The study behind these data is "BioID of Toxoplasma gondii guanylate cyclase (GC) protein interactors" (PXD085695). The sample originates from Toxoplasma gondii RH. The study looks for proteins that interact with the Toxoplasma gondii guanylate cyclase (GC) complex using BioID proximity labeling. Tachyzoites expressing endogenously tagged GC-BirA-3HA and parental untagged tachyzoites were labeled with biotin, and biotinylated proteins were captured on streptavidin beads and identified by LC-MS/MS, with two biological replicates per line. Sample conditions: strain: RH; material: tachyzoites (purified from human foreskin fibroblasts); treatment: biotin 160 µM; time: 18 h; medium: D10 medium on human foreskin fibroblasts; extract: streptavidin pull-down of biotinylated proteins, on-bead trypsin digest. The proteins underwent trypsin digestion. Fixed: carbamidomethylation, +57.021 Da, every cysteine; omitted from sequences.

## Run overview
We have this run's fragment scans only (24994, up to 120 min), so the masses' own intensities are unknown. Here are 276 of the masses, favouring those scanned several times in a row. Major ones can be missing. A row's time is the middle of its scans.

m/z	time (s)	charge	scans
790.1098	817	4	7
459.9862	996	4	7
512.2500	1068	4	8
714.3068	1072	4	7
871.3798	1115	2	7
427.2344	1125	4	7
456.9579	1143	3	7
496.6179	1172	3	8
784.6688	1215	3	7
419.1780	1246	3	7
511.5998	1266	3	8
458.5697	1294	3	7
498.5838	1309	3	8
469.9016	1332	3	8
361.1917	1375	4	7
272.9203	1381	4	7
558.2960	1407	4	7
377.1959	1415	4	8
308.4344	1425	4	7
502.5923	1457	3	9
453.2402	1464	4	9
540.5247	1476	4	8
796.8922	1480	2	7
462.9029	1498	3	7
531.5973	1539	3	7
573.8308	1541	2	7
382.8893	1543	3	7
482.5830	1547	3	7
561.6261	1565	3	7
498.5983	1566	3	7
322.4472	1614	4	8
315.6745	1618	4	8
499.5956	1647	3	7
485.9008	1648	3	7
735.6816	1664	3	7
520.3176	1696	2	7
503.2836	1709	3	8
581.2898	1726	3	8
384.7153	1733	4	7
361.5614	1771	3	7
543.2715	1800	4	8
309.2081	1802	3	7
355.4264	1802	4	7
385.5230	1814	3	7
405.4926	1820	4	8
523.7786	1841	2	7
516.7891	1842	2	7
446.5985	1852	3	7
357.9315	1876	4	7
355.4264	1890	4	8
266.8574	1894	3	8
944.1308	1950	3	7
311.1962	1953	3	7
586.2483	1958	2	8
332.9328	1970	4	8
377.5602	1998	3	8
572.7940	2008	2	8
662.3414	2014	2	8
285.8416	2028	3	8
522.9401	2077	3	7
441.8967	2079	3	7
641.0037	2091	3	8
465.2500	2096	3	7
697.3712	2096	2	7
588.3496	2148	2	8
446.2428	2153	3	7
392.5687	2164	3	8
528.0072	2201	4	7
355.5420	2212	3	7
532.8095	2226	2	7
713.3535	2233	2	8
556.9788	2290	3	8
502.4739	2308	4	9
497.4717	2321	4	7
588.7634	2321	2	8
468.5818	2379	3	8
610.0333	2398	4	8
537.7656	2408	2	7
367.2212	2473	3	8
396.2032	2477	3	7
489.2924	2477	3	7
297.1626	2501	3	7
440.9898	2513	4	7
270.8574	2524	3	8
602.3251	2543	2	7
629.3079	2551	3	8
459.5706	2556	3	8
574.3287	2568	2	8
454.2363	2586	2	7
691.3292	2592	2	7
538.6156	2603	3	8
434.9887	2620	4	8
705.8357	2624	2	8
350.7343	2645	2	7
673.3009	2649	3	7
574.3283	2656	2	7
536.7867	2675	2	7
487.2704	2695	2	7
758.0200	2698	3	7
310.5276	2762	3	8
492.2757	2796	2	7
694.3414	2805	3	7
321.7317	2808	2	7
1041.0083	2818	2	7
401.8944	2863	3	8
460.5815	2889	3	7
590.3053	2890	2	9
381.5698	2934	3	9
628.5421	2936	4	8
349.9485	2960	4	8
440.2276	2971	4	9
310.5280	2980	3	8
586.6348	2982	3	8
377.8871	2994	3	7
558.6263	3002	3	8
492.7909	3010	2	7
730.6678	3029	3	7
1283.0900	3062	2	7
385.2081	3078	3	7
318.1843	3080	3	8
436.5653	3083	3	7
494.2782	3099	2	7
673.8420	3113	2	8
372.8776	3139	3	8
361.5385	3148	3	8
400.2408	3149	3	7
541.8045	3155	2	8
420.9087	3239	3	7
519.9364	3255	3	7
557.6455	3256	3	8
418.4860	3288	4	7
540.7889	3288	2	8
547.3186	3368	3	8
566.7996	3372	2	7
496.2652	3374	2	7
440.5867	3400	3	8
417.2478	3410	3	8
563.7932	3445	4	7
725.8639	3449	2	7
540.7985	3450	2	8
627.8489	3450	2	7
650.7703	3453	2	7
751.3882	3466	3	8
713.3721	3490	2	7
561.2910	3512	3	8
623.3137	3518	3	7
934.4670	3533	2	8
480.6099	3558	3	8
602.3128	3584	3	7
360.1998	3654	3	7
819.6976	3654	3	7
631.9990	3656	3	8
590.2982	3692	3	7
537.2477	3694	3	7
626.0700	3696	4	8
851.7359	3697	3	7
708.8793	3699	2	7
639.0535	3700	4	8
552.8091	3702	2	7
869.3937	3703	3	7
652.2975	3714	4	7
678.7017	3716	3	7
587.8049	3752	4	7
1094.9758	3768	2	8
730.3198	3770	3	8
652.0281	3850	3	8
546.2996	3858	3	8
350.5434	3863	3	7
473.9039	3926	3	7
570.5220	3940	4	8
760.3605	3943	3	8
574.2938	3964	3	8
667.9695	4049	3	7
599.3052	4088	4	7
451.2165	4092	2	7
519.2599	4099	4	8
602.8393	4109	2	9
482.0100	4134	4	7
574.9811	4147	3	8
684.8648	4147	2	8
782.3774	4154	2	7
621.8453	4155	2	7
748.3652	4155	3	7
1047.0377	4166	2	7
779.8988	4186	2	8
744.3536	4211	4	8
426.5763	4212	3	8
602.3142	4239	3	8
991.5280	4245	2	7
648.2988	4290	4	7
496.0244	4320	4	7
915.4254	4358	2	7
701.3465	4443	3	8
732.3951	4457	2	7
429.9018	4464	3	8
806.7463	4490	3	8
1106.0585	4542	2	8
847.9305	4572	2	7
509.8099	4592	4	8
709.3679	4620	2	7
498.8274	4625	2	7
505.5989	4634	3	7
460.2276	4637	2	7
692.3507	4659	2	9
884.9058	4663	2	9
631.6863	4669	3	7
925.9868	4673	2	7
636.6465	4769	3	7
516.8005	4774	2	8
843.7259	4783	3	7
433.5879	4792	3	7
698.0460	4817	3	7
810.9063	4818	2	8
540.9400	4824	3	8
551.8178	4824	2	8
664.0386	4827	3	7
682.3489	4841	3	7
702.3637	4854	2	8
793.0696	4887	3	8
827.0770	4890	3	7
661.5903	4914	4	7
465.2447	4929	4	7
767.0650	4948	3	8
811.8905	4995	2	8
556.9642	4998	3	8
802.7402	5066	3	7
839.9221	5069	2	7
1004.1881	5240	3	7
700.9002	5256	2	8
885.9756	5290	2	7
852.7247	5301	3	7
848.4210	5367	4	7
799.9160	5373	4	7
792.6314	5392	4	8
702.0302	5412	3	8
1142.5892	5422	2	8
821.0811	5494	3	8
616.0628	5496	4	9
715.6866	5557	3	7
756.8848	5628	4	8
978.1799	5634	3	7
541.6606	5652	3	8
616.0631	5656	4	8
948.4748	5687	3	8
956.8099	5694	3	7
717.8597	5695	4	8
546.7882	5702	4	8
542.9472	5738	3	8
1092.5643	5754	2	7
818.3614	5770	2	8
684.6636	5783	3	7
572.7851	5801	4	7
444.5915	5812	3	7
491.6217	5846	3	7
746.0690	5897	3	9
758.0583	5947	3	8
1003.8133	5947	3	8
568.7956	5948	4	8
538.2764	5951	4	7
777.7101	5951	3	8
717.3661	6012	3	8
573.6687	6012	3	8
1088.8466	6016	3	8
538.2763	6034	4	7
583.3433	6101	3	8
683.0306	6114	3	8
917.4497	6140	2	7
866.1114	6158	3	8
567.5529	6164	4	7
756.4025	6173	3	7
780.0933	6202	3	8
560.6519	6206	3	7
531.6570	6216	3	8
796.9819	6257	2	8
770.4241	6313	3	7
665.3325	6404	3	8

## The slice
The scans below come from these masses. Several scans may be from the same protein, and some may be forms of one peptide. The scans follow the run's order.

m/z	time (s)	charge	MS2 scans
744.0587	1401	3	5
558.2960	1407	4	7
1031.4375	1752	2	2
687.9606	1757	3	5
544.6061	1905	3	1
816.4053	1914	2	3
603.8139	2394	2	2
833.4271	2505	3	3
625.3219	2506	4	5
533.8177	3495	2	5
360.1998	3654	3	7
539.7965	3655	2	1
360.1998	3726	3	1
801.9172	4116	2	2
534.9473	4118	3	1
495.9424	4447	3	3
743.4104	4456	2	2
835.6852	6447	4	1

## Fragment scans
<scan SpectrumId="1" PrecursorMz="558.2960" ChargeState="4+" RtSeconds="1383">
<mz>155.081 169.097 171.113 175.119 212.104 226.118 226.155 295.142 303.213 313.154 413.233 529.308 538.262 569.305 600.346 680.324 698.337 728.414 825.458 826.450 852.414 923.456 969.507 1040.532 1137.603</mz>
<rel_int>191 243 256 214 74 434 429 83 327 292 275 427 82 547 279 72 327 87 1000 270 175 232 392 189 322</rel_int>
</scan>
Peptide candidates:
#1 AVPKPSGSSGPGAPAGSPQAPEKR (prob. 0.90)
Assignments:
m/z 155.081: int GP
m/z 169.097: int AP
m/z 171.113: b_2
m/z 175.119: y_1
m/z 212.104: int GPG
m/z 226.118: int PQ
m/z 226.155: int PK
m/z 303.213: y_2
m/z 413.233: y_7 2+
m/z 529.308: y_4
m/z 538.262: int PAGSPQ
m/z 569.305: y_11 2+
m/z 600.346: y_5
m/z 728.414: y_6
m/z 825.458: y_7
m/z 969.507: y_9
m/z 1137.603: y_11

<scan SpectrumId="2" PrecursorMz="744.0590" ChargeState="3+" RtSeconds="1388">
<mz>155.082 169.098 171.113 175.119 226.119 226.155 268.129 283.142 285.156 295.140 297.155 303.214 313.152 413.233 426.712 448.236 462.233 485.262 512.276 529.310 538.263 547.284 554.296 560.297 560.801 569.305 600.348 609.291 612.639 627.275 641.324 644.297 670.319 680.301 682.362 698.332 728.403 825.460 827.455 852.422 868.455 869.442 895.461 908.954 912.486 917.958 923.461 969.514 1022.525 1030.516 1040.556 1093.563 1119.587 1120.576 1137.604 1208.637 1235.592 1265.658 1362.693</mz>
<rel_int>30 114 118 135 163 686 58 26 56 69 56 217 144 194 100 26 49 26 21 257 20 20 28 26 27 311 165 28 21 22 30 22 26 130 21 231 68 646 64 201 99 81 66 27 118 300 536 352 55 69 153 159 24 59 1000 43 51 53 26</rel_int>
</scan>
The same neutral mass as scan 1, in a different charge state and at about the same time. Shared peaks include scan 1's y_4, y_5, y_6, y_7, y_7 2+, y_9, y_11 and y_11 2+.
Peptide candidates:
#1 AVPKPSGSSGPGAPAGSPQAPEKR (prob. 0.99)
Assignments:
m/z 155.082: int GP
m/z 169.098: int AP
m/z 171.113: b_2
m/z 175.119: y_1
m/z 226.119: int PQ
m/z 226.155: int PK
m/z 283.142: int GPGA
m/z 295.140: int SPQ-H2O
m/z 297.155: int PQA
m/z 303.214: y_2
m/z 313.152: int SPQ
m/z 413.233: y_7 2+
m/z 448.236: y_8-NH3 2+
m/z 485.262: y_9 2+
m/z 512.276: y_4-NH3
m/z 529.310: y_4
m/z 538.263: int PAGSPQ
m/z 547.284: b_13 2+
m/z 554.296: int PKPSGS
m/z 560.297: y_11-H2O 2+
m/z 560.801: y_11-H2O 2+ isotope
m/z 569.305: y_11 2+
m/z 600.348: y_5
m/z 728.403: y_6
m/z 825.460: y_7
m/z 868.455: b_10
m/z 869.442: y_19 2+
m/z 895.461: y_8-NH3
m/z 908.954: y_20-H2O 2+
m/z 912.486: y_8
m/z 917.958: y_20 2+
m/z 969.514: y_9
m/z 1022.525: b_12
m/z 1030.516: y_22 2+
m/z 1040.556: y_10
m/z 1093.563: b_13
m/z 1119.587: y_11-H2O
m/z 1120.576: y_11-NH3
m/z 1137.604: y_11
m/z 1208.637: y_12
m/z 1265.658: y_13

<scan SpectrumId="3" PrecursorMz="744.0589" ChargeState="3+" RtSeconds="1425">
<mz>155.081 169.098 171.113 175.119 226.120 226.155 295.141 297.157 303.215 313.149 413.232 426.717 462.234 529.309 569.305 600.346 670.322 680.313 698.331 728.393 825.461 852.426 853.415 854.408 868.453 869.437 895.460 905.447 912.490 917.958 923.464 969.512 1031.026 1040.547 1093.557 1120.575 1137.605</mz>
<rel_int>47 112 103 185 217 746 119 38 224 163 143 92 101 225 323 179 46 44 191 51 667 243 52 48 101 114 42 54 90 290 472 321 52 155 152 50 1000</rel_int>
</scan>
Same neutral mass as scan 1, at another charge. Shared peaks include scan 1's y_2, y_4, y_5, y_7, y_7 2+, y_9, y_11 and y_11 2+.
Peptide candidates:
#1 AVPKPSGSSGPGAPAGSPQAPEKR (prob. 0.99)
Assignments:
m/z 155.081: int GP
m/z 169.098: int AP
m/z 171.113: b_2
m/z 175.119: y_1
m/z 226.120: int PQ
m/z 226.155: int PK
m/z 295.141: int SPQ-H2O
m/z 297.157: int PQA
m/z 303.215: y_2
m/z 313.149: int SPQ
m/z 413.232: y_7 2+
m/z 529.309: y_4
m/z 569.305: y_11 2+
m/z 600.346: y_5
m/z 825.461: y_7
m/z 868.453: b_10
m/z 869.437: y_19 2+
m/z 895.460: y_8-NH3
m/z 912.490: y_8
m/z 917.958: y_20 2+
m/z 969.512: y_9
m/z 1040.547: y_10
m/z 1093.557: b_13
m/z 1120.575: y_11-NH3
m/z 1137.605: y_11

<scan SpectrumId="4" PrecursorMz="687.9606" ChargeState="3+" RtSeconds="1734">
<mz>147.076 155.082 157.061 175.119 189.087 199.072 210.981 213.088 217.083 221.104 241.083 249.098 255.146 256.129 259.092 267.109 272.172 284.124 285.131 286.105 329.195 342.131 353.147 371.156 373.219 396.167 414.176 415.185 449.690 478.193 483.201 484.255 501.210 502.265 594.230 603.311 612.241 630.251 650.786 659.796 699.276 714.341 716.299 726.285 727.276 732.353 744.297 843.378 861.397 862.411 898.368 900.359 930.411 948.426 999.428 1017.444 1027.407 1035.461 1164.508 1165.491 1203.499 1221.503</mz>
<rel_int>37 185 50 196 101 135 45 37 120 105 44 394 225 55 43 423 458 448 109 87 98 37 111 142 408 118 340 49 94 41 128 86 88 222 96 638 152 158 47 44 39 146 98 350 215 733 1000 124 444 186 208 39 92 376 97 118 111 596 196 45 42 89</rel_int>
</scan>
Peptide candidates:
#1 EHFSENPGESSEETETPR (prob. 0.99)
Assignments:
m/z 155.082: int PG
m/z 175.119: y_1
m/z 189.087: int SE-CO
m/z 199.072: int SE-H2O
m/z 217.083: int SE
m/z 241.083: int EE-H2O
m/z 249.098: b_2-H2O
m/z 255.146: y_2-NH3
m/z 259.092: int EE
m/z 267.109: b_2
m/z 272.172: y_2
m/z 284.124: int PGE
m/z 371.156: int PGES
m/z 373.219: y_3
m/z 396.167: b_3-H2O
m/z 414.176: b_3
m/z 449.690: b_8 2+
m/z 478.193: int FSEN
m/z 483.201: b_4-H2O
m/z 484.255: y_4-H2O
m/z 501.210: b_4
m/z 502.265: y_4
m/z 603.311: y_5
m/z 612.241: b_5-H2O
m/z 630.251: b_5
m/z 650.786: y_12-H2O 2+
m/z 659.796: y_12 2+
m/z 714.341: y_6-H2O
m/z 716.299: a_6
m/z 726.285: b_6-H2O
m/z 727.276: b_6-NH3
m/z 732.353: y_6
m/z 744.297: b_6
m/z 843.378: y_7-H2O
m/z 861.397: y_7
m/z 898.368: b_8
m/z 930.411: y_8-H2O
m/z 948.426: y_8
m/z 1017.444: y_9-H2O
m/z 1027.407: b_9
m/z 1035.461: y_9
m/z 1164.508: y_10

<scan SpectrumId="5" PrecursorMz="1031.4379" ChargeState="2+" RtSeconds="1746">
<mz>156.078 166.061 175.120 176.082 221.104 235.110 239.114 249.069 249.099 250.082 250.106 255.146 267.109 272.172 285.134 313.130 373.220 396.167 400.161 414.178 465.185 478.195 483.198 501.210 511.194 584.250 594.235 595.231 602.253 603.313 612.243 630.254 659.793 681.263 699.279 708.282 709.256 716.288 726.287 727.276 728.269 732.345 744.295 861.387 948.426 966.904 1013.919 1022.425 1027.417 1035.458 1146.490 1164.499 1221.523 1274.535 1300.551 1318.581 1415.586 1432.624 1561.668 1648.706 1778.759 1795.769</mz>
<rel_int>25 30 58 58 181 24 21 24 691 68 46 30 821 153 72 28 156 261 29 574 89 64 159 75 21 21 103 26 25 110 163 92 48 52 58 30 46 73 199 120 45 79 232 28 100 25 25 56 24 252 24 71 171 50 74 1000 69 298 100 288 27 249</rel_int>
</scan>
Same neutral mass as scan 4, at another charge and at about the same time. The peaks in common include scan 4's y_3, y_5, y_6, y_7, y_8, y_9, y_10 and y_12 2+.
Peptide candidates:
#1 EHFSENPGESSEETETPR (prob. 0.99)
Assignments:
m/z 175.120: y_1
m/z 235.110: int FS
m/z 239.114: a_2
m/z 249.099: b_2-H2O
m/z 255.146: y_2-NH3
m/z 267.109: b_2
m/z 272.172: y_2
m/z 285.134: int HF
m/z 373.220: y_3
m/z 396.167: b_3-H2O
m/z 414.178: b_3
m/z 478.195: int FSEN
m/z 483.198: b_4-H2O
m/z 501.210: b_4
m/z 602.253: y_11-H2O 2+
m/z 603.313: y_5
m/z 612.243: b_5-H2O
m/z 630.254: b_5
m/z 659.793: y_12 2+
m/z 726.287: b_6-H2O
m/z 727.276: b_6-NH3
m/z 732.345: y_6
m/z 744.295: b_6
m/z 861.387: y_7
m/z 948.426: y_8
m/z 966.904: y_17 2+
m/z 1022.425: p-H2O 2+
m/z 1027.417: b_9
m/z 1035.458: y_9
m/z 1146.490: y_10-H2O
m/z 1164.499: y_10
m/z 1221.523: y_11
m/z 1300.551: y_12-H2O
m/z 1318.581: y_12
m/z 1415.586: y_13-NH3
m/z 1432.624: y_13
m/z 1561.668: y_14
m/z 1648.706: y_15
m/z 1778.759: y_16-NH3
m/z 1795.769: y_16

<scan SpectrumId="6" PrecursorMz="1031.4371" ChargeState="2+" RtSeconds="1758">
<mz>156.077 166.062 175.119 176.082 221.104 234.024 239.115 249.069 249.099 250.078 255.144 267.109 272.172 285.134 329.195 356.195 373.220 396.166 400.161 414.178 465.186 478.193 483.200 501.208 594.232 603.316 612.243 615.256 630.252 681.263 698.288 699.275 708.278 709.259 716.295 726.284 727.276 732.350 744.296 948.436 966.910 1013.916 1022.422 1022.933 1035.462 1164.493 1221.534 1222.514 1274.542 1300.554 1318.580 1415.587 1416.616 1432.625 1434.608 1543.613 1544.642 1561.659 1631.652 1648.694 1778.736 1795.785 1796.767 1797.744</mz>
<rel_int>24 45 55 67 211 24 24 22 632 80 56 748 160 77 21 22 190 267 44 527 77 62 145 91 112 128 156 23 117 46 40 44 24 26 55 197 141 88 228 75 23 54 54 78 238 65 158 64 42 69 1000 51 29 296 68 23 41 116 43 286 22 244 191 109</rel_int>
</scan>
Same neutral mass as scan 4, in a different charge state and at about the same time. Shared peaks include that scan's y_1, y_2, y_3, y_5, y_6, y_8, y_9 and y_10.
Peptide candidates:
#1 EHFSENPGESSEETETPR (prob. 0.99)
Assignments:
m/z 175.119: y_1
m/z 239.115: a_2
m/z 249.099: b_2-H2O
m/z 255.144: y_2-NH3
m/z 267.109: b_2
m/z 272.172: y_2
m/z 285.134: int HF
m/z 356.195: y_3-NH3
m/z 373.220: y_3
m/z 396.166: b_3-H2O
m/z 414.178: b_3
m/z 478.193: int FSEN
m/z 483.200: b_4-H2O
m/z 501.208: b_4
m/z 603.316: y_5
m/z 612.243: b_5-H2O
m/z 630.252: b_5
m/z 726.284: b_6-H2O
m/z 727.276: b_6-NH3
m/z 732.350: y_6
m/z 744.296: b_6
m/z 948.436: y_8
m/z 966.910: y_17 2+
m/z 1022.422: p-H2O 2+
m/z 1022.933: p-NH3 2+
m/z 1035.462: y_9
m/z 1164.493: y_10
m/z 1221.534: y_11
m/z 1300.554: y_12-H2O
m/z 1318.580: y_12
m/z 1415.587: y_13-NH3
m/z 1432.625: y_13
m/z 1544.642: y_14-NH3
m/z 1561.659: y_14
m/z 1631.652: y_15-NH3
m/z 1648.694: y_15
m/z 1778.736: y_16-NH3
m/z 1795.785: y_16

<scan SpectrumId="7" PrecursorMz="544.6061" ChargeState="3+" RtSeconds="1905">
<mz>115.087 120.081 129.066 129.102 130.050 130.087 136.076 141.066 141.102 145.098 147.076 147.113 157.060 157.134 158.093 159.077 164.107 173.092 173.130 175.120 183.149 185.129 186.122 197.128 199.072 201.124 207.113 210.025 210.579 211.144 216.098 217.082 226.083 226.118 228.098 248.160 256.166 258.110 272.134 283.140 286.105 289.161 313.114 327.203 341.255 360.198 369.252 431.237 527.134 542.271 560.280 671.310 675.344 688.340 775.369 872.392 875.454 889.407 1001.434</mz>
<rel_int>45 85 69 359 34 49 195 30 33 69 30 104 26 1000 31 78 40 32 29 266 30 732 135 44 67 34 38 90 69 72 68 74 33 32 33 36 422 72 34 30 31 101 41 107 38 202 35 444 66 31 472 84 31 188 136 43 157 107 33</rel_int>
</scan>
Peptide candidates:
#1 ALAIASSENSQEAANR (prob. 0.99)
Assignments:
m/z 141.066: int AS-H2O
m/z 157.134: a_2
m/z 158.093: y_1-NH3
m/z 159.077: int AS
m/z 175.120: y_1
m/z 185.129: b_2
m/z 199.072: int SE-H2O
m/z 216.098: int SQ
m/z 217.082: int SE
m/z 256.166: b_3
m/z 258.110: int QE
m/z 272.134: y_2-NH3
m/z 289.161: y_2
m/z 341.255: a_4
m/z 360.198: y_3
m/z 369.252: b_4
m/z 431.237: y_4
m/z 542.271: y_5-H2O
m/z 560.280: y_5
m/z 671.310: y_6-NH3
m/z 688.340: y_6
m/z 775.369: y_7
m/z 872.392: y_8-NH3
m/z 889.407: y_8
m/z 1001.434: y_9-NH3

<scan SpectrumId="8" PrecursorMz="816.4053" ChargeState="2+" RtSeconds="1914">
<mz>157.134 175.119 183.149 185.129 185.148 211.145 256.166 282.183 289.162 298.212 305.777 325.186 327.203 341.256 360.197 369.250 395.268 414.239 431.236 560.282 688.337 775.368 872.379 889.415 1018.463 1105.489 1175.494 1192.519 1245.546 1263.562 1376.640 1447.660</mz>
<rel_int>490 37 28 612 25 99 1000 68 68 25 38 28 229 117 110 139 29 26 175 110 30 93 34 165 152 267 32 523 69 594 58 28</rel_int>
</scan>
Same neutral mass as scan 7, at another charge and at about the same time. Shared peaks include that scan's y_1, y_2, y_3, y_4, y_5, y_6, y_7 and y_8.
Peptide candidates:
#1 ALAIASSENSQEAANR (prob. 0.99)
Assignments:
m/z 157.134: a_2
m/z 175.119: y_1
m/z 185.129: b_2
m/z 256.166: b_3
m/z 289.162: y_2
m/z 298.212: int LAI
m/z 341.256: a_4
m/z 360.197: y_3
m/z 369.250: b_4
m/z 431.236: y_4
m/z 560.282: y_5
m/z 688.337: y_6
m/z 775.368: y_7
m/z 872.379: y_8-NH3
m/z 889.415: y_8
m/z 1018.463: y_9
m/z 1105.489: y_10
m/z 1175.494: y_11-NH3
m/z 1192.519: y_11
m/z 1245.546: y_12-H2O
m/z 1263.562: y_12
m/z 1376.640: y_13

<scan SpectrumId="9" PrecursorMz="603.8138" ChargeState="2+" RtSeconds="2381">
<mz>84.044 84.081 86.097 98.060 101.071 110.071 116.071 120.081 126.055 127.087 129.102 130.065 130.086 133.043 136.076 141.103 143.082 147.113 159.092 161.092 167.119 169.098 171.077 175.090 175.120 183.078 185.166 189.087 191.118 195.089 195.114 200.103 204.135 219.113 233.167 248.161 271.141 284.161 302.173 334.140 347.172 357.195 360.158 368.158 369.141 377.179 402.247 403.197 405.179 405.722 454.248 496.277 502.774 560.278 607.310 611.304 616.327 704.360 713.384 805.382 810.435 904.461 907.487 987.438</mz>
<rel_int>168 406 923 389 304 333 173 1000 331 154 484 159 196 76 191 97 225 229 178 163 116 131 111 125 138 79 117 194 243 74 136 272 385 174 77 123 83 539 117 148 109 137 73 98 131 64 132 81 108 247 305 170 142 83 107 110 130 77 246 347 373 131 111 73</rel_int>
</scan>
Peptide candidates:
#1 AMPPPPPTVDGK (prob. 0.99)
Assignments:
m/z 84.081: immonium K-NH3
m/z 129.102: y_1-H2O
m/z 130.086: y_1-NH3
m/z 147.113: y_1
m/z 175.090: a_2
m/z 204.135: y_2
m/z 357.195: y_7 2+
m/z 405.722: y_8 2+
m/z 454.248: y_9 2+
m/z 502.774: y_10 2+
m/z 616.327: y_6
m/z 713.384: y_7
m/z 810.435: y_8
m/z 907.487: y_9

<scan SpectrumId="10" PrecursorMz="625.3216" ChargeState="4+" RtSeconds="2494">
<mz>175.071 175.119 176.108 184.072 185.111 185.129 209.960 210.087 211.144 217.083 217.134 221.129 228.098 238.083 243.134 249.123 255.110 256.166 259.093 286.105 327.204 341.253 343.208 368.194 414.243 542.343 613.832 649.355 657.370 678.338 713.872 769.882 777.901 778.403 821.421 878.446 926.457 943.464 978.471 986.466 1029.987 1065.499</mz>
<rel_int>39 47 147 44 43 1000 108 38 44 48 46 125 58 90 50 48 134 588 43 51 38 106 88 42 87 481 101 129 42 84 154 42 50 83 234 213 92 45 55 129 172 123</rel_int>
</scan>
Compared with scan 7, the neutral mass is about 866.46 Da heavier. Shared peaks include that scan's b_2, b_3 and y_1.
Peptide candidates:
#1 ALAIASSENSQEAANRDLDKAPAR (prob. 0.99)
Assignments:
m/z 175.071: int SS
m/z 175.119: y_1
m/z 185.129: b_2
m/z 217.083: int SE
m/z 256.166: b_3
m/z 343.208: y_3
m/z 414.243: y_4
m/z 542.343: y_5
m/z 613.832: y_11 2+
m/z 649.355: y_12 2+
m/z 657.370: y_6
m/z 713.872: y_13 2+
m/z 777.901: y_14 2+
m/z 778.403: y_14 2+ isotope
m/z 821.421: y_15 2+
m/z 878.446: y_16 2+
m/z 926.457: b_10-H2O
m/z 986.466: y_18 2+
m/z 1029.987: y_19 2+
m/z 1065.499: y_20 2+

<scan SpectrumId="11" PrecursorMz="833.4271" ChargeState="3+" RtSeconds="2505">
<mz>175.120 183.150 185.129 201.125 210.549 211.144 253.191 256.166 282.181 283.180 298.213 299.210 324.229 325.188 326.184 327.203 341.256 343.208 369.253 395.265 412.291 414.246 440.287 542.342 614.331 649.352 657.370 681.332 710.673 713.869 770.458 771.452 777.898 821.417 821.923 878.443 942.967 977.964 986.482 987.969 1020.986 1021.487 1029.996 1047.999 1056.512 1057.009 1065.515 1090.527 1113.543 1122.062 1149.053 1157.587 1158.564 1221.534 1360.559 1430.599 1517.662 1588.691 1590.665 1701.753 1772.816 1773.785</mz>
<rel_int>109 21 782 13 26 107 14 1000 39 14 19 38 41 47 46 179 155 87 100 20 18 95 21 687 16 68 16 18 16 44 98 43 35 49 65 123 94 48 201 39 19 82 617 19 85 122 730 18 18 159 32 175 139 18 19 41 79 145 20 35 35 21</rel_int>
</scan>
Same neutral mass as scan 10, at another charge and at about the same time. Shared peaks include that scan's y_12 2+, y_13 2+, y_14 2+, y_15 2+, y_16 2+, y_18 2+, y_19 2+ and y_20 2+.
Peptide candidates:
#1 ALAIASSENSQEAANRDLDKAPAR (prob. 0.99)
Assignments:
m/z 175.120: y_1
m/z 185.129: b_2
m/z 256.166: b_3
m/z 298.213: int LAI
m/z 326.184: y_3-NH3
m/z 341.256: a_4
m/z 343.208: y_3
m/z 369.253: b_4
m/z 412.291: a_5
m/z 414.246: y_4
m/z 440.287: b_5
m/z 542.342: y_5
m/z 649.352: y_12 2+
m/z 657.370: y_6
m/z 713.869: y_13 2+
m/z 770.458: y_7
m/z 777.898: y_14 2+
m/z 821.417: y_15 2+
m/z 821.923: y_15 2+ isotope
m/z 878.443: y_16 2+
m/z 942.967: y_17 2+
m/z 977.964: y_18-NH3 2+
m/z 986.482: y_18 2+
m/z 1020.986: y_19-H2O 2+
m/z 1021.487: y_19-NH3 2+
m/z 1029.996: y_19 2+
m/z 1056.512: y_20-H2O 2+
m/z 1057.009: y_20-NH3 2+
m/z 1065.515: y_20 2+
m/z 1113.543: y_21-NH3 2+
m/z 1122.062: y_21 2+
m/z 1149.053: y_22-NH3 2+
m/z 1157.587: y_22 2+

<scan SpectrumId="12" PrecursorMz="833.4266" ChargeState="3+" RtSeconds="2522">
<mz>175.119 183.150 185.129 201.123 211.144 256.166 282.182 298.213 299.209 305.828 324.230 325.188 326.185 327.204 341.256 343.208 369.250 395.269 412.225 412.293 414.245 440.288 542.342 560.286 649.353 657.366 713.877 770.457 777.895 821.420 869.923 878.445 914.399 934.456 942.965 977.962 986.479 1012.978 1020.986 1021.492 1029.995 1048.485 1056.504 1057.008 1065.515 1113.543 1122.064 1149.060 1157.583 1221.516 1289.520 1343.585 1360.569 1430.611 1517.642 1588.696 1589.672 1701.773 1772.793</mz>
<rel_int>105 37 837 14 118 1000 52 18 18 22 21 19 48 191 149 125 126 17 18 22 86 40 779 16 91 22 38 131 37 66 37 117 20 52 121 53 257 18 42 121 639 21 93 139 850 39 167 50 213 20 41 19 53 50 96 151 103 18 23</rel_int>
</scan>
Same neutral mass as scan 10, in a different charge state and at about the same time. Recurring here: scan 10's y_6, y_12 2+, y_13 2+, y_15 2+, y_16 2+, y_18 2+, y_19 2+ and y_20 2+.
Peptide candidates:
#1 ALAIASSENSQEAANRDLDKAPAR (prob. 0.99)
Assignments:
m/z 175.119: y_1
m/z 185.129: b_2
m/z 256.166: b_3
m/z 298.213: int LAI
m/z 326.185: y_3-NH3
m/z 341.256: a_4
m/z 343.208: y_3
m/z 369.250: b_4
m/z 412.293: a_5
m/z 414.245: y_4
m/z 440.288: b_5
m/z 542.342: y_5
m/z 649.353: y_12 2+
m/z 657.366: y_6
m/z 713.877: y_13 2+
m/z 770.457: y_7
m/z 821.420: y_15 2+
m/z 869.923: y_16-NH3 2+
m/z 878.445: y_16 2+
m/z 934.456: y_17-NH3 2+
m/z 942.965: y_17 2+
m/z 977.962: y_18-NH3 2+
m/z 986.479: y_18 2+
m/z 1020.986: y_19-H2O 2+
m/z 1021.492: y_19-NH3 2+
m/z 1029.995: y_19 2+
m/z 1056.504: y_20-H2O 2+
m/z 1057.008: y_20-NH3 2+
m/z 1065.515: y_20 2+
m/z 1113.543: y_21-NH3 2+
m/z 1122.064: y_21 2+
m/z 1149.060: y_22-NH3 2+
m/z 1157.583: y_22 2+

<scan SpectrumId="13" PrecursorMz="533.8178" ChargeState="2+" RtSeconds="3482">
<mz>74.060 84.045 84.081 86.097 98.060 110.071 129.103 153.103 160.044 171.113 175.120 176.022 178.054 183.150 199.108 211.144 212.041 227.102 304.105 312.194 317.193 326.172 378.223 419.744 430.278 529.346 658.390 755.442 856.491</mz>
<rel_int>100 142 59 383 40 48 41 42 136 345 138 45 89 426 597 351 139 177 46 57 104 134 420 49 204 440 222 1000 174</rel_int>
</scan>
Peptide candidates:
#1 LPTPEVLAAR (prob. 0.99)
Assignments:
m/z 74.060: immonium T
m/z 84.045: immonium E-H2O
m/z 86.097: immonium L/I
m/z 171.113: int PT-CO
m/z 175.120: y_1
m/z 183.150: a_2
m/z 199.108: int PT
m/z 211.144: b_2
m/z 227.102: int PE
m/z 312.194: b_3
m/z 317.193: y_3
m/z 326.172: int PEV
m/z 378.223: y_7 2+
m/z 419.744: y_8-H2O 2+
m/z 430.278: y_4
m/z 529.346: y_5
m/z 658.390: y_6
m/z 755.442: y_7
m/z 856.491: y_8

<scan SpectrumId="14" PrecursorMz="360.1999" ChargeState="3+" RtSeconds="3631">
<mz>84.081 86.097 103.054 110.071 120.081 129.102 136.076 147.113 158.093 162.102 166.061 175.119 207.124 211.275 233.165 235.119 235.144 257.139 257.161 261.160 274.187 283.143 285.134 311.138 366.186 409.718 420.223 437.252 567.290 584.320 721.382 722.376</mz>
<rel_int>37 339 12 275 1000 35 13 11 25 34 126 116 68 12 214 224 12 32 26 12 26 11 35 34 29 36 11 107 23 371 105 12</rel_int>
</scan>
Peptide candidates:
#1 FLPHFYVR (prob. 0.99)
Assignments:
m/z 86.097: immonium L/I
m/z 110.071: immonium H
m/z 120.081: immonium F
m/z 136.076: immonium Y
m/z 158.093: y_1-NH3
m/z 175.119: y_1
m/z 207.124: int PH-CO
m/z 233.165: a_2
m/z 235.119: int PH
m/z 257.139: int HF-CO
m/z 257.161: y_2-NH3
m/z 261.160: b_2
m/z 274.187: y_2
m/z 283.143: int FY-CO
m/z 285.134: int HF
m/z 311.138: int FY
m/z 409.718: y_6 2+
m/z 420.223: y_3-NH3
m/z 437.252: y_3
m/z 567.290: y_4-NH3
m/z 584.320: y_4
m/z 721.382: y_5

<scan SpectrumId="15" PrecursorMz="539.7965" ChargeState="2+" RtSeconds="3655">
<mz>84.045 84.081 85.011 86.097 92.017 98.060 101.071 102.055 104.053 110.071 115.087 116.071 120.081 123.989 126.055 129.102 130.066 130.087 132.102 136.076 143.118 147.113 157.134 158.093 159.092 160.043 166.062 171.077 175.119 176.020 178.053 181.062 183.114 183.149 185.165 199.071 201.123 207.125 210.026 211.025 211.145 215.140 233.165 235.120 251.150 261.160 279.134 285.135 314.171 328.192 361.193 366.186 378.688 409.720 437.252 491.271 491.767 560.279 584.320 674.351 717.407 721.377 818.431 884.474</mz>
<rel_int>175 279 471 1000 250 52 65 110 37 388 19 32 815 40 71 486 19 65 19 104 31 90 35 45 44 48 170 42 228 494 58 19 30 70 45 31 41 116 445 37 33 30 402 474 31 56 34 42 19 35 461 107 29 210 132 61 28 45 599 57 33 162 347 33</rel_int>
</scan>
Same neutral mass as scan 14, at another charge and at about the same time. Shared peaks include scan 14's b_2, y_1, y_3, y_4, y_5 and y_6 2+.
Peptide candidates:
#1 FLPHFYVR (prob. 0.99)
Assignments:
m/z 86.097: immonium L/I
m/z 110.071: immonium H
m/z 120.081: immonium F
m/z 136.076: immonium Y
m/z 158.093: y_1-NH3
m/z 175.119: y_1
m/z 183.149: int LP-CO
m/z 207.125: int PH-CO
m/z 211.145: int LP
m/z 233.165: a_2
m/z 235.120: int PH
m/z 261.160: b_2
m/z 285.135: int HF
m/z 361.193: y_5 2+
m/z 409.720: y_6 2+
m/z 437.252: y_3
m/z 584.320: y_4
m/z 721.377: y_5
m/z 818.431: y_6

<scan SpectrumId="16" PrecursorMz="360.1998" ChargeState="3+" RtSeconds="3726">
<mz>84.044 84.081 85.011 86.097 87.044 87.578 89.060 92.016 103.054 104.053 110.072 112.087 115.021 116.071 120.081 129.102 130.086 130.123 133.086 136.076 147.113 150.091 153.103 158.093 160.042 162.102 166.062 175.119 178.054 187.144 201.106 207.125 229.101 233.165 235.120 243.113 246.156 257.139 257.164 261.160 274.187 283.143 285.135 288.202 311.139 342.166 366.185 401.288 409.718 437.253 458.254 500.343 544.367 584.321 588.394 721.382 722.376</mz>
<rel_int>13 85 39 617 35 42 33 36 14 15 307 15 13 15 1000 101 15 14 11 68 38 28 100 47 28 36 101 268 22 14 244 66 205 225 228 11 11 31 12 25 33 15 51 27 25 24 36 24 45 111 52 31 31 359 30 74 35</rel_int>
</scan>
Same precursor as scan 14, but 2 min later. Shared peaks include scan 14's b_2, y_1, y_2, y_3, y_4, y_5 and y_6 2+.
Peptide candidates:
#1 FLPHFYVR (prob. 0.99)
Assignments:
m/z 86.097: immonium L/I
m/z 110.072: immonium H
m/z 112.087: immonium R-NH3
m/z 120.081: immonium F
m/z 136.076: immonium Y
m/z 158.093: y_1-NH3
m/z 175.119: y_1
m/z 207.125: int PH-CO
m/z 233.165: a_2
m/z 235.120: int PH
m/z 257.139: int HF-CO
m/z 257.164: y_2-NH3
m/z 261.160: b_2
m/z 274.187: y_2
m/z 283.143: int FY-CO
m/z 285.135: int HF
m/z 311.139: int FY
m/z 409.718: y_6 2+
m/z 437.253: y_3
m/z 584.321: y_4
m/z 721.382: y_5

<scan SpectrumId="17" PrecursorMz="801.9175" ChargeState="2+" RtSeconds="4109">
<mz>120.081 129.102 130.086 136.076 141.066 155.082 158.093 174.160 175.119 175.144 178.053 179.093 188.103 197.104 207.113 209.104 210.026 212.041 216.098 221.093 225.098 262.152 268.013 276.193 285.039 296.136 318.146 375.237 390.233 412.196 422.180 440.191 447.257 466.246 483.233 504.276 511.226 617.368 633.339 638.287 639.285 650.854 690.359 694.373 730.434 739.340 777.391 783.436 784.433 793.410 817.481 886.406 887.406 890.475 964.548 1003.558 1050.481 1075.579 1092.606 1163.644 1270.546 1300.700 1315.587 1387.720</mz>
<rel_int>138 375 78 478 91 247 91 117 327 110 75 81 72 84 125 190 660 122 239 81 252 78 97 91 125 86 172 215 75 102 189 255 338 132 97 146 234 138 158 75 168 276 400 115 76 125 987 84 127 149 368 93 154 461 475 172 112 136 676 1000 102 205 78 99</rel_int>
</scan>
Peptide candidates:
#1 NTSHAQFSLLELSR (prob. 0.99)
Assignments:
m/z 120.081: immonium F
m/z 158.093: y_1-NH3
m/z 175.119: y_1
m/z 188.103: a_2
m/z 197.104: int SH-CO
m/z 209.104: int HA
m/z 216.098: b_2
m/z 225.098: int SH
m/z 262.152: y_2
m/z 296.136: int SHA
m/z 375.237: y_3
m/z 412.196: a_4
m/z 422.180: b_4-H2O
m/z 440.191: b_4
m/z 483.233: a_5
m/z 504.276: y_4
m/z 511.226: b_5
m/z 617.368: y_5
m/z 639.285: b_6
m/z 650.854: y_11 2+
m/z 694.373: y_12 2+
m/z 793.410: p-NH3 2+
m/z 817.481: y_7
m/z 964.548: y_8
m/z 1075.579: y_9-NH3
m/z 1092.606: y_9
m/z 1163.644: y_10
m/z 1300.700: y_11
m/z 1387.720: y_12

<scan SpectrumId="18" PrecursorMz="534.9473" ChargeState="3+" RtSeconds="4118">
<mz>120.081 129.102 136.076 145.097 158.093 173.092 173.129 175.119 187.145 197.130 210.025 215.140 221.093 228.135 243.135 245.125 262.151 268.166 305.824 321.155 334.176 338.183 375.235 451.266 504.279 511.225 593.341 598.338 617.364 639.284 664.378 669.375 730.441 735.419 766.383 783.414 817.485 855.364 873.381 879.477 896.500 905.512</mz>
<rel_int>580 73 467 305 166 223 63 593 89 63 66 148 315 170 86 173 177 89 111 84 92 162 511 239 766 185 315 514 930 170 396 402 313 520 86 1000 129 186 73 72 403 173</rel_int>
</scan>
The same neutral mass as scan 17, at another charge and at about the same time. Shared peaks include scan 17's b_5, b_6, y_1, y_2, y_3, y_4, y_5 and y_7.
Peptide candidates:
#1 NTSHAQFSLLELSR (prob. 0.99)
Assignments:
m/z 120.081: immonium F
m/z 158.093: y_1-NH3
m/z 175.119: y_1
m/z 215.140: int LE-CO
m/z 243.135: int LE
m/z 245.125: y_2-NH3
m/z 262.151: y_2
m/z 375.235: y_3
m/z 504.279: y_4
m/z 511.225: b_5
m/z 617.364: y_5
m/z 639.284: b_6
m/z 730.441: y_6
m/z 817.485: y_7
m/z 855.364: b_8-H2O
m/z 873.381: b_8
Another precursor seems to contribute: ATLNAFLYR (2+, m/z 534.80): b_2 173.092, y_2 338.183, y_3 451.266, y_4 598.338, y_5 669.375, y_6 783.414, y_7 896.500

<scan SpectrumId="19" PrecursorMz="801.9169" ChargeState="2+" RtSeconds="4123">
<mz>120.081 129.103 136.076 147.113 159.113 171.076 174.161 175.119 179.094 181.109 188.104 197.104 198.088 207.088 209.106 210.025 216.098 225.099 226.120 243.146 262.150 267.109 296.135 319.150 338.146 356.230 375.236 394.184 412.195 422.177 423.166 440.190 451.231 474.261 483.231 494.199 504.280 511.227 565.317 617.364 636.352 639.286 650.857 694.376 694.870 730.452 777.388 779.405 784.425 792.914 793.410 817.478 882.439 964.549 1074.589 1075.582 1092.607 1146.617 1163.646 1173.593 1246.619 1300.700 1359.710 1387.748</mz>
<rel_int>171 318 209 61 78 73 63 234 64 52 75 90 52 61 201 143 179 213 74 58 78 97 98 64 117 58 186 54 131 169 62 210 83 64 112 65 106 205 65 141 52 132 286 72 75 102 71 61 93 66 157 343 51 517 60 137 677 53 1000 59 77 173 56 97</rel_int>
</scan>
The same neutral mass as scan 18, at another charge and at about the same time. Shared peaks include that scan's b_6, y_1, y_2, y_3, y_4, y_5, y_6 and y_7.
Peptide candidates:
#1 NTSHAQFSLLELSR (prob. 0.99)
Assignments:
m/z 120.081: immonium F
m/z 175.119: y_1
m/z 181.109: int HA-CO
m/z 188.104: a_2
m/z 197.104: int SH-CO
m/z 198.088: b_2-H2O
m/z 207.088: int SH-H2O
m/z 209.106: int HA
m/z 216.098: b_2
m/z 225.099: int SH
m/z 262.150: y_2
m/z 296.135: int SHA
m/z 375.236: y_3
m/z 412.195: a_4
m/z 422.177: b_4-H2O
m/z 423.166: b_4-NH3
m/z 440.190: b_4
m/z 474.261: y_8-NH3 2+
m/z 483.231: a_5
m/z 494.199: b_5-NH3
m/z 504.280: y_4
m/z 511.227: b_5
m/z 617.364: y_5
m/z 639.286: b_6
m/z 650.857: y_11 2+
m/z 694.376: y_12 2+
m/z 730.452: y_6
m/z 792.914: p-H2O 2+
m/z 793.410: p-NH3 2+
m/z 817.478: y_7
m/z 964.549: y_8
m/z 1074.589: y_9-H2O
m/z 1075.582: y_9-NH3
m/z 1092.607: y_9
m/z 1146.617: y_10-NH3
m/z 1163.646: y_10
m/z 1300.700: y_11
m/z 1387.748: y_12

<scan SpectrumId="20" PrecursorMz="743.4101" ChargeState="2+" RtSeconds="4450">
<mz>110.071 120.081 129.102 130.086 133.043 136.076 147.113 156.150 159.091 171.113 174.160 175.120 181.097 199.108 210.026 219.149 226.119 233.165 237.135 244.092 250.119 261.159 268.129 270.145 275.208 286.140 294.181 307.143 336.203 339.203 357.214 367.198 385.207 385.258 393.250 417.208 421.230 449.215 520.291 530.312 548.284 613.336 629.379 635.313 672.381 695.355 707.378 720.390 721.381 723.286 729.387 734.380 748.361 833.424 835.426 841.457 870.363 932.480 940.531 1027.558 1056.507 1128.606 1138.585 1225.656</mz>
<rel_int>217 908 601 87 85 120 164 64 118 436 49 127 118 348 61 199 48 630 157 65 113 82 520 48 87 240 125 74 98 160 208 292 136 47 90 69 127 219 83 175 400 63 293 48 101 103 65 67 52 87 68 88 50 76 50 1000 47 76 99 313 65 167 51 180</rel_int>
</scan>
Peptide candidates:
#1 FIPTSVPDVHVFK (prob. 0.99)
Assignments:
m/z 110.071: immonium H
m/z 120.081: immonium F
m/z 129.102: y_1-H2O
m/z 130.086: y_1-NH3
m/z 147.113: y_1
m/z 171.113: int PT-CO
m/z 181.097: int PT-H2O
m/z 199.108: int PT
m/z 233.165: a_2
m/z 237.135: int VH
m/z 261.159: b_2
m/z 268.129: int PTS-H2O
m/z 286.140: int PTS
m/z 294.181: y_2
m/z 336.203: int VHV
m/z 385.207: int PTSV
m/z 393.250: y_3
m/z 421.230: y_7 2+
m/z 449.215: int PDVH
m/z 530.312: y_4
m/z 548.284: int PDVHV
m/z 613.336: y_11 2+
m/z 629.379: y_5
m/z 695.355: int PDVHVF
m/z 841.457: y_7
m/z 940.531: y_8
m/z 1027.558: y_9
m/z 1128.606: y_10
m/z 1225.656: y_11

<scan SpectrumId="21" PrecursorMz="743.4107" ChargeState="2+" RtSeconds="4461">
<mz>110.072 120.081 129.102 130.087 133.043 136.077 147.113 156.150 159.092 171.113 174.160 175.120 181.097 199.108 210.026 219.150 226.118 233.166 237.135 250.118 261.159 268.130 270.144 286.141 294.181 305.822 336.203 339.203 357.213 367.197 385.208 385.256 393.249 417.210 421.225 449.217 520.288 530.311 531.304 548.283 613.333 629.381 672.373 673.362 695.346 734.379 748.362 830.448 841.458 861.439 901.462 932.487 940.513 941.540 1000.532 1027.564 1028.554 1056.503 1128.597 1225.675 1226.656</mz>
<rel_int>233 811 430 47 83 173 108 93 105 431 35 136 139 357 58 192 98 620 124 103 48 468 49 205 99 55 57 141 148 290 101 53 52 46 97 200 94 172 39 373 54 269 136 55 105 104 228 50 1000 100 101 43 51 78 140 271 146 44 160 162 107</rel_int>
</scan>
The same precursor as scan 20 and at about the same time. Shared peaks include scan 20's y_5, y_7, y_7 2+, y_8, y_9, y_10, y_11 and y_11 2+.
Peptide candidates:
#1 FIPTSVPDVHVFK (prob. 0.99)
Assignments:
m/z 110.072: immonium H
m/z 120.081: immonium F
m/z 129.102: y_1-H2O
m/z 130.087: y_1-NH3
m/z 147.113: y_1
m/z 171.113: int PT-CO
m/z 181.097: int PT-H2O
m/z 199.108: int PT
m/z 233.166: a_2
m/z 237.135: int VH
m/z 261.159: b_2
m/z 268.130: int PTS-H2O
m/z 286.141: int PTS
m/z 294.181: y_2
m/z 336.203: int VHV
m/z 385.208: int PTSV
m/z 393.249: y_3
m/z 421.225: y_7 2+
m/z 449.217: int PDVH
m/z 530.311: y_4
m/z 548.283: int PDVHV
m/z 613.333: y_11 2+
m/z 629.381: y_5
m/z 841.458: y_7
m/z 940.513: y_8
m/z 1027.564: y_9
m/z 1128.597: y_10
m/z 1225.675: y_11

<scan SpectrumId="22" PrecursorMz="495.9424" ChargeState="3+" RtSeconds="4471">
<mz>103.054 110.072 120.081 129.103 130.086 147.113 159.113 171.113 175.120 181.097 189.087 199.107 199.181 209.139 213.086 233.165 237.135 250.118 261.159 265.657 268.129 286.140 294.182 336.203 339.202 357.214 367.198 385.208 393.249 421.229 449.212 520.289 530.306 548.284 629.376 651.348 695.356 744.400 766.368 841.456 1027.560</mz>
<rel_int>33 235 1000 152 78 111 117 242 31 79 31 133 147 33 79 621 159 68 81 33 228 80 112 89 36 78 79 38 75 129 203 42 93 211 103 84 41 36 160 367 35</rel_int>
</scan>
Same neutral mass as scan 20, at another charge and at about the same time. Recurring here: that scan's y_1, y_2, y_3, y_4, y_5, y_7, y_7 2+ and y_9.
Peptide candidates:
#1 FIPTSVPDVHVFK (prob. 0.99)
Assignments:
m/z 110.072: immonium H
m/z 120.081: immonium F
m/z 129.103: y_1-H2O
m/z 130.086: y_1-NH3
m/z 147.113: y_1
m/z 171.113: int PT-CO
m/z 181.097: int PT-H2O
m/z 189.087: int TS
m/z 199.107: int PT
m/z 209.139: int VH-CO
m/z 213.086: int PD
m/z 233.165: a_2
m/z 237.135: int VH
m/z 261.159: b_2
m/z 265.657: y_4 2+
m/z 268.129: int PTS-H2O
m/z 286.140: int PTS
m/z 294.182: y_2
m/z 336.203: int VHV
m/z 385.208: int PTSV
m/z 393.249: y_3
m/z 421.229: y_7 2+
m/z 449.212: int PDVH
m/z 530.306: y_4
m/z 548.284: int PDVHV
m/z 629.376: y_5
m/z 744.400: y_6
m/z 841.456: y_7
m/z 1027.560: y_9

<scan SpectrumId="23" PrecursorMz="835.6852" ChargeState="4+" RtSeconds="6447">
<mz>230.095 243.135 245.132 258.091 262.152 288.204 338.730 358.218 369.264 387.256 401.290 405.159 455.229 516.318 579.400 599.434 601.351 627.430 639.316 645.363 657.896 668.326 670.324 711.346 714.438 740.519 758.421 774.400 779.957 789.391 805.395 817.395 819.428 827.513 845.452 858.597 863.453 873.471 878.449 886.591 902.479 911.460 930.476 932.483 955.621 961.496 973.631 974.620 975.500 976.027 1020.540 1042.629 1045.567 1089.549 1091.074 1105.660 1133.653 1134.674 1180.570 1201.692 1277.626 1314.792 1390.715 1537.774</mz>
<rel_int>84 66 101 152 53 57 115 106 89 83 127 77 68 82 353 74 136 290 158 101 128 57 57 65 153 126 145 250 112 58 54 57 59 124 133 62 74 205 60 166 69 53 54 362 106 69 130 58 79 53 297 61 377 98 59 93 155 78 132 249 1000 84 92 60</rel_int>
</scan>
Peptide candidates:
#1 LVRPLPPLSCPSAAQSQFLPCFVEEDLIR (prob. 0.99)
Assignments:
m/z 230.095: int CP-CO
m/z 258.091: int CP
m/z 288.204: y_2
m/z 338.730: b_6 2+
m/z 369.264: b_3
m/z 387.256: b_7 2+
m/z 401.290: y_3
m/z 405.159: int PCF
m/z 455.229: int PSAAQ
m/z 516.318: y_4
m/z 579.400: b_5
m/z 639.316: y_10 2+
m/z 645.363: y_5
m/z 774.400: y_6
m/z 858.597: a_8
m/z 873.471: y_7
m/z 886.591: b_8
m/z 955.621: b_9-H2O
m/z 973.631: b_9
m/z 1020.540: y_8
m/z 1105.660: a_10
m/z 1133.653: b_10
m/z 1180.570: y_9
m/z 1277.626: y_10
m/z 1390.715: y_11
m/z 1537.774: y_12

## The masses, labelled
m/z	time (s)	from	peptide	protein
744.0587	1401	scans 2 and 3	AVPKPSGSSGPGAPAGSPQAPEKR	Acetyl-coA carboxylase (V4YZX5)
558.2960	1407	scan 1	AVPKPSGSSGPGAPAGSPQAPEKR	Acetyl-coA carboxylase (V4YZX5)
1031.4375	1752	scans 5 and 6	EHFSENPGESSEETETPR	Acetyl-coA carboxylase (V4YZX5)
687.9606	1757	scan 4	EHFSENPGESSEETETPR	Acetyl-coA carboxylase (V4YZX5)
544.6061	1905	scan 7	ALAIASSENSQEAANR	Acetyl-coA carboxylase (V4YZX5)
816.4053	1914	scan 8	ALAIASSENSQEAANR	Acetyl-coA carboxylase (V4YZX5)
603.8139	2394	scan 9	AMPPPPPTVDGK	Acetyl-coA carboxylase (V4YZX5)
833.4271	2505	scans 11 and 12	ALAIASSENSQEAANRDLDKAPAR	Acetyl-coA carboxylase (V4YZX5)
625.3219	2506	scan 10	ALAIASSENSQEAANRDLDKAPAR	Acetyl-coA carboxylase (V4YZX5)
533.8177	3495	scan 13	LPTPEVLAAR	Acetyl-coA carboxylase (V4YZX5)
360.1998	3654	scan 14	FLPHFYVR	Acetyl-coA carboxylase (V4YZX5)
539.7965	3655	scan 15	FLPHFYVR	Acetyl-coA carboxylase (V4YZX5)
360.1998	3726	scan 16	FLPHFYVR	Acetyl-coA carboxylase (V4YZX5)
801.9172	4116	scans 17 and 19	NTSHAQFSLLELSR	Acetyl-coA carboxylase (V4YZX5)
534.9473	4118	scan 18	NTSHAQFSLLELSR	Acetyl-coA carboxylase (V4YZX5)
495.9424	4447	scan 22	FIPTSVPDVHVFK	Acetyl-coA carboxylase (V4YZX5)
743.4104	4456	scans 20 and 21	FIPTSVPDVHVFK	Acetyl-coA carboxylase (V4YZX5)
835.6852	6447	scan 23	LVRPLPPLSCPSAAQSQFLPCFVEEDLIR	Acetyl-coA carboxylase (V4YZX5)

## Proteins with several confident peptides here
- Scans 1, 2, 3, 4, 5, 6, 7, 8, 9, 10, 11, 12, 13, 14, 15, 16, 17, 18, 19, 20, 21, 22 and 23: 10 peptides of Acetyl-coA carboxylase (BN1205_071180, V4YZX5). These scans cover residues 1951-1962, 2088-2105, 2115-2124, 2171-2194 and 2204-2291 of its 3400 residues.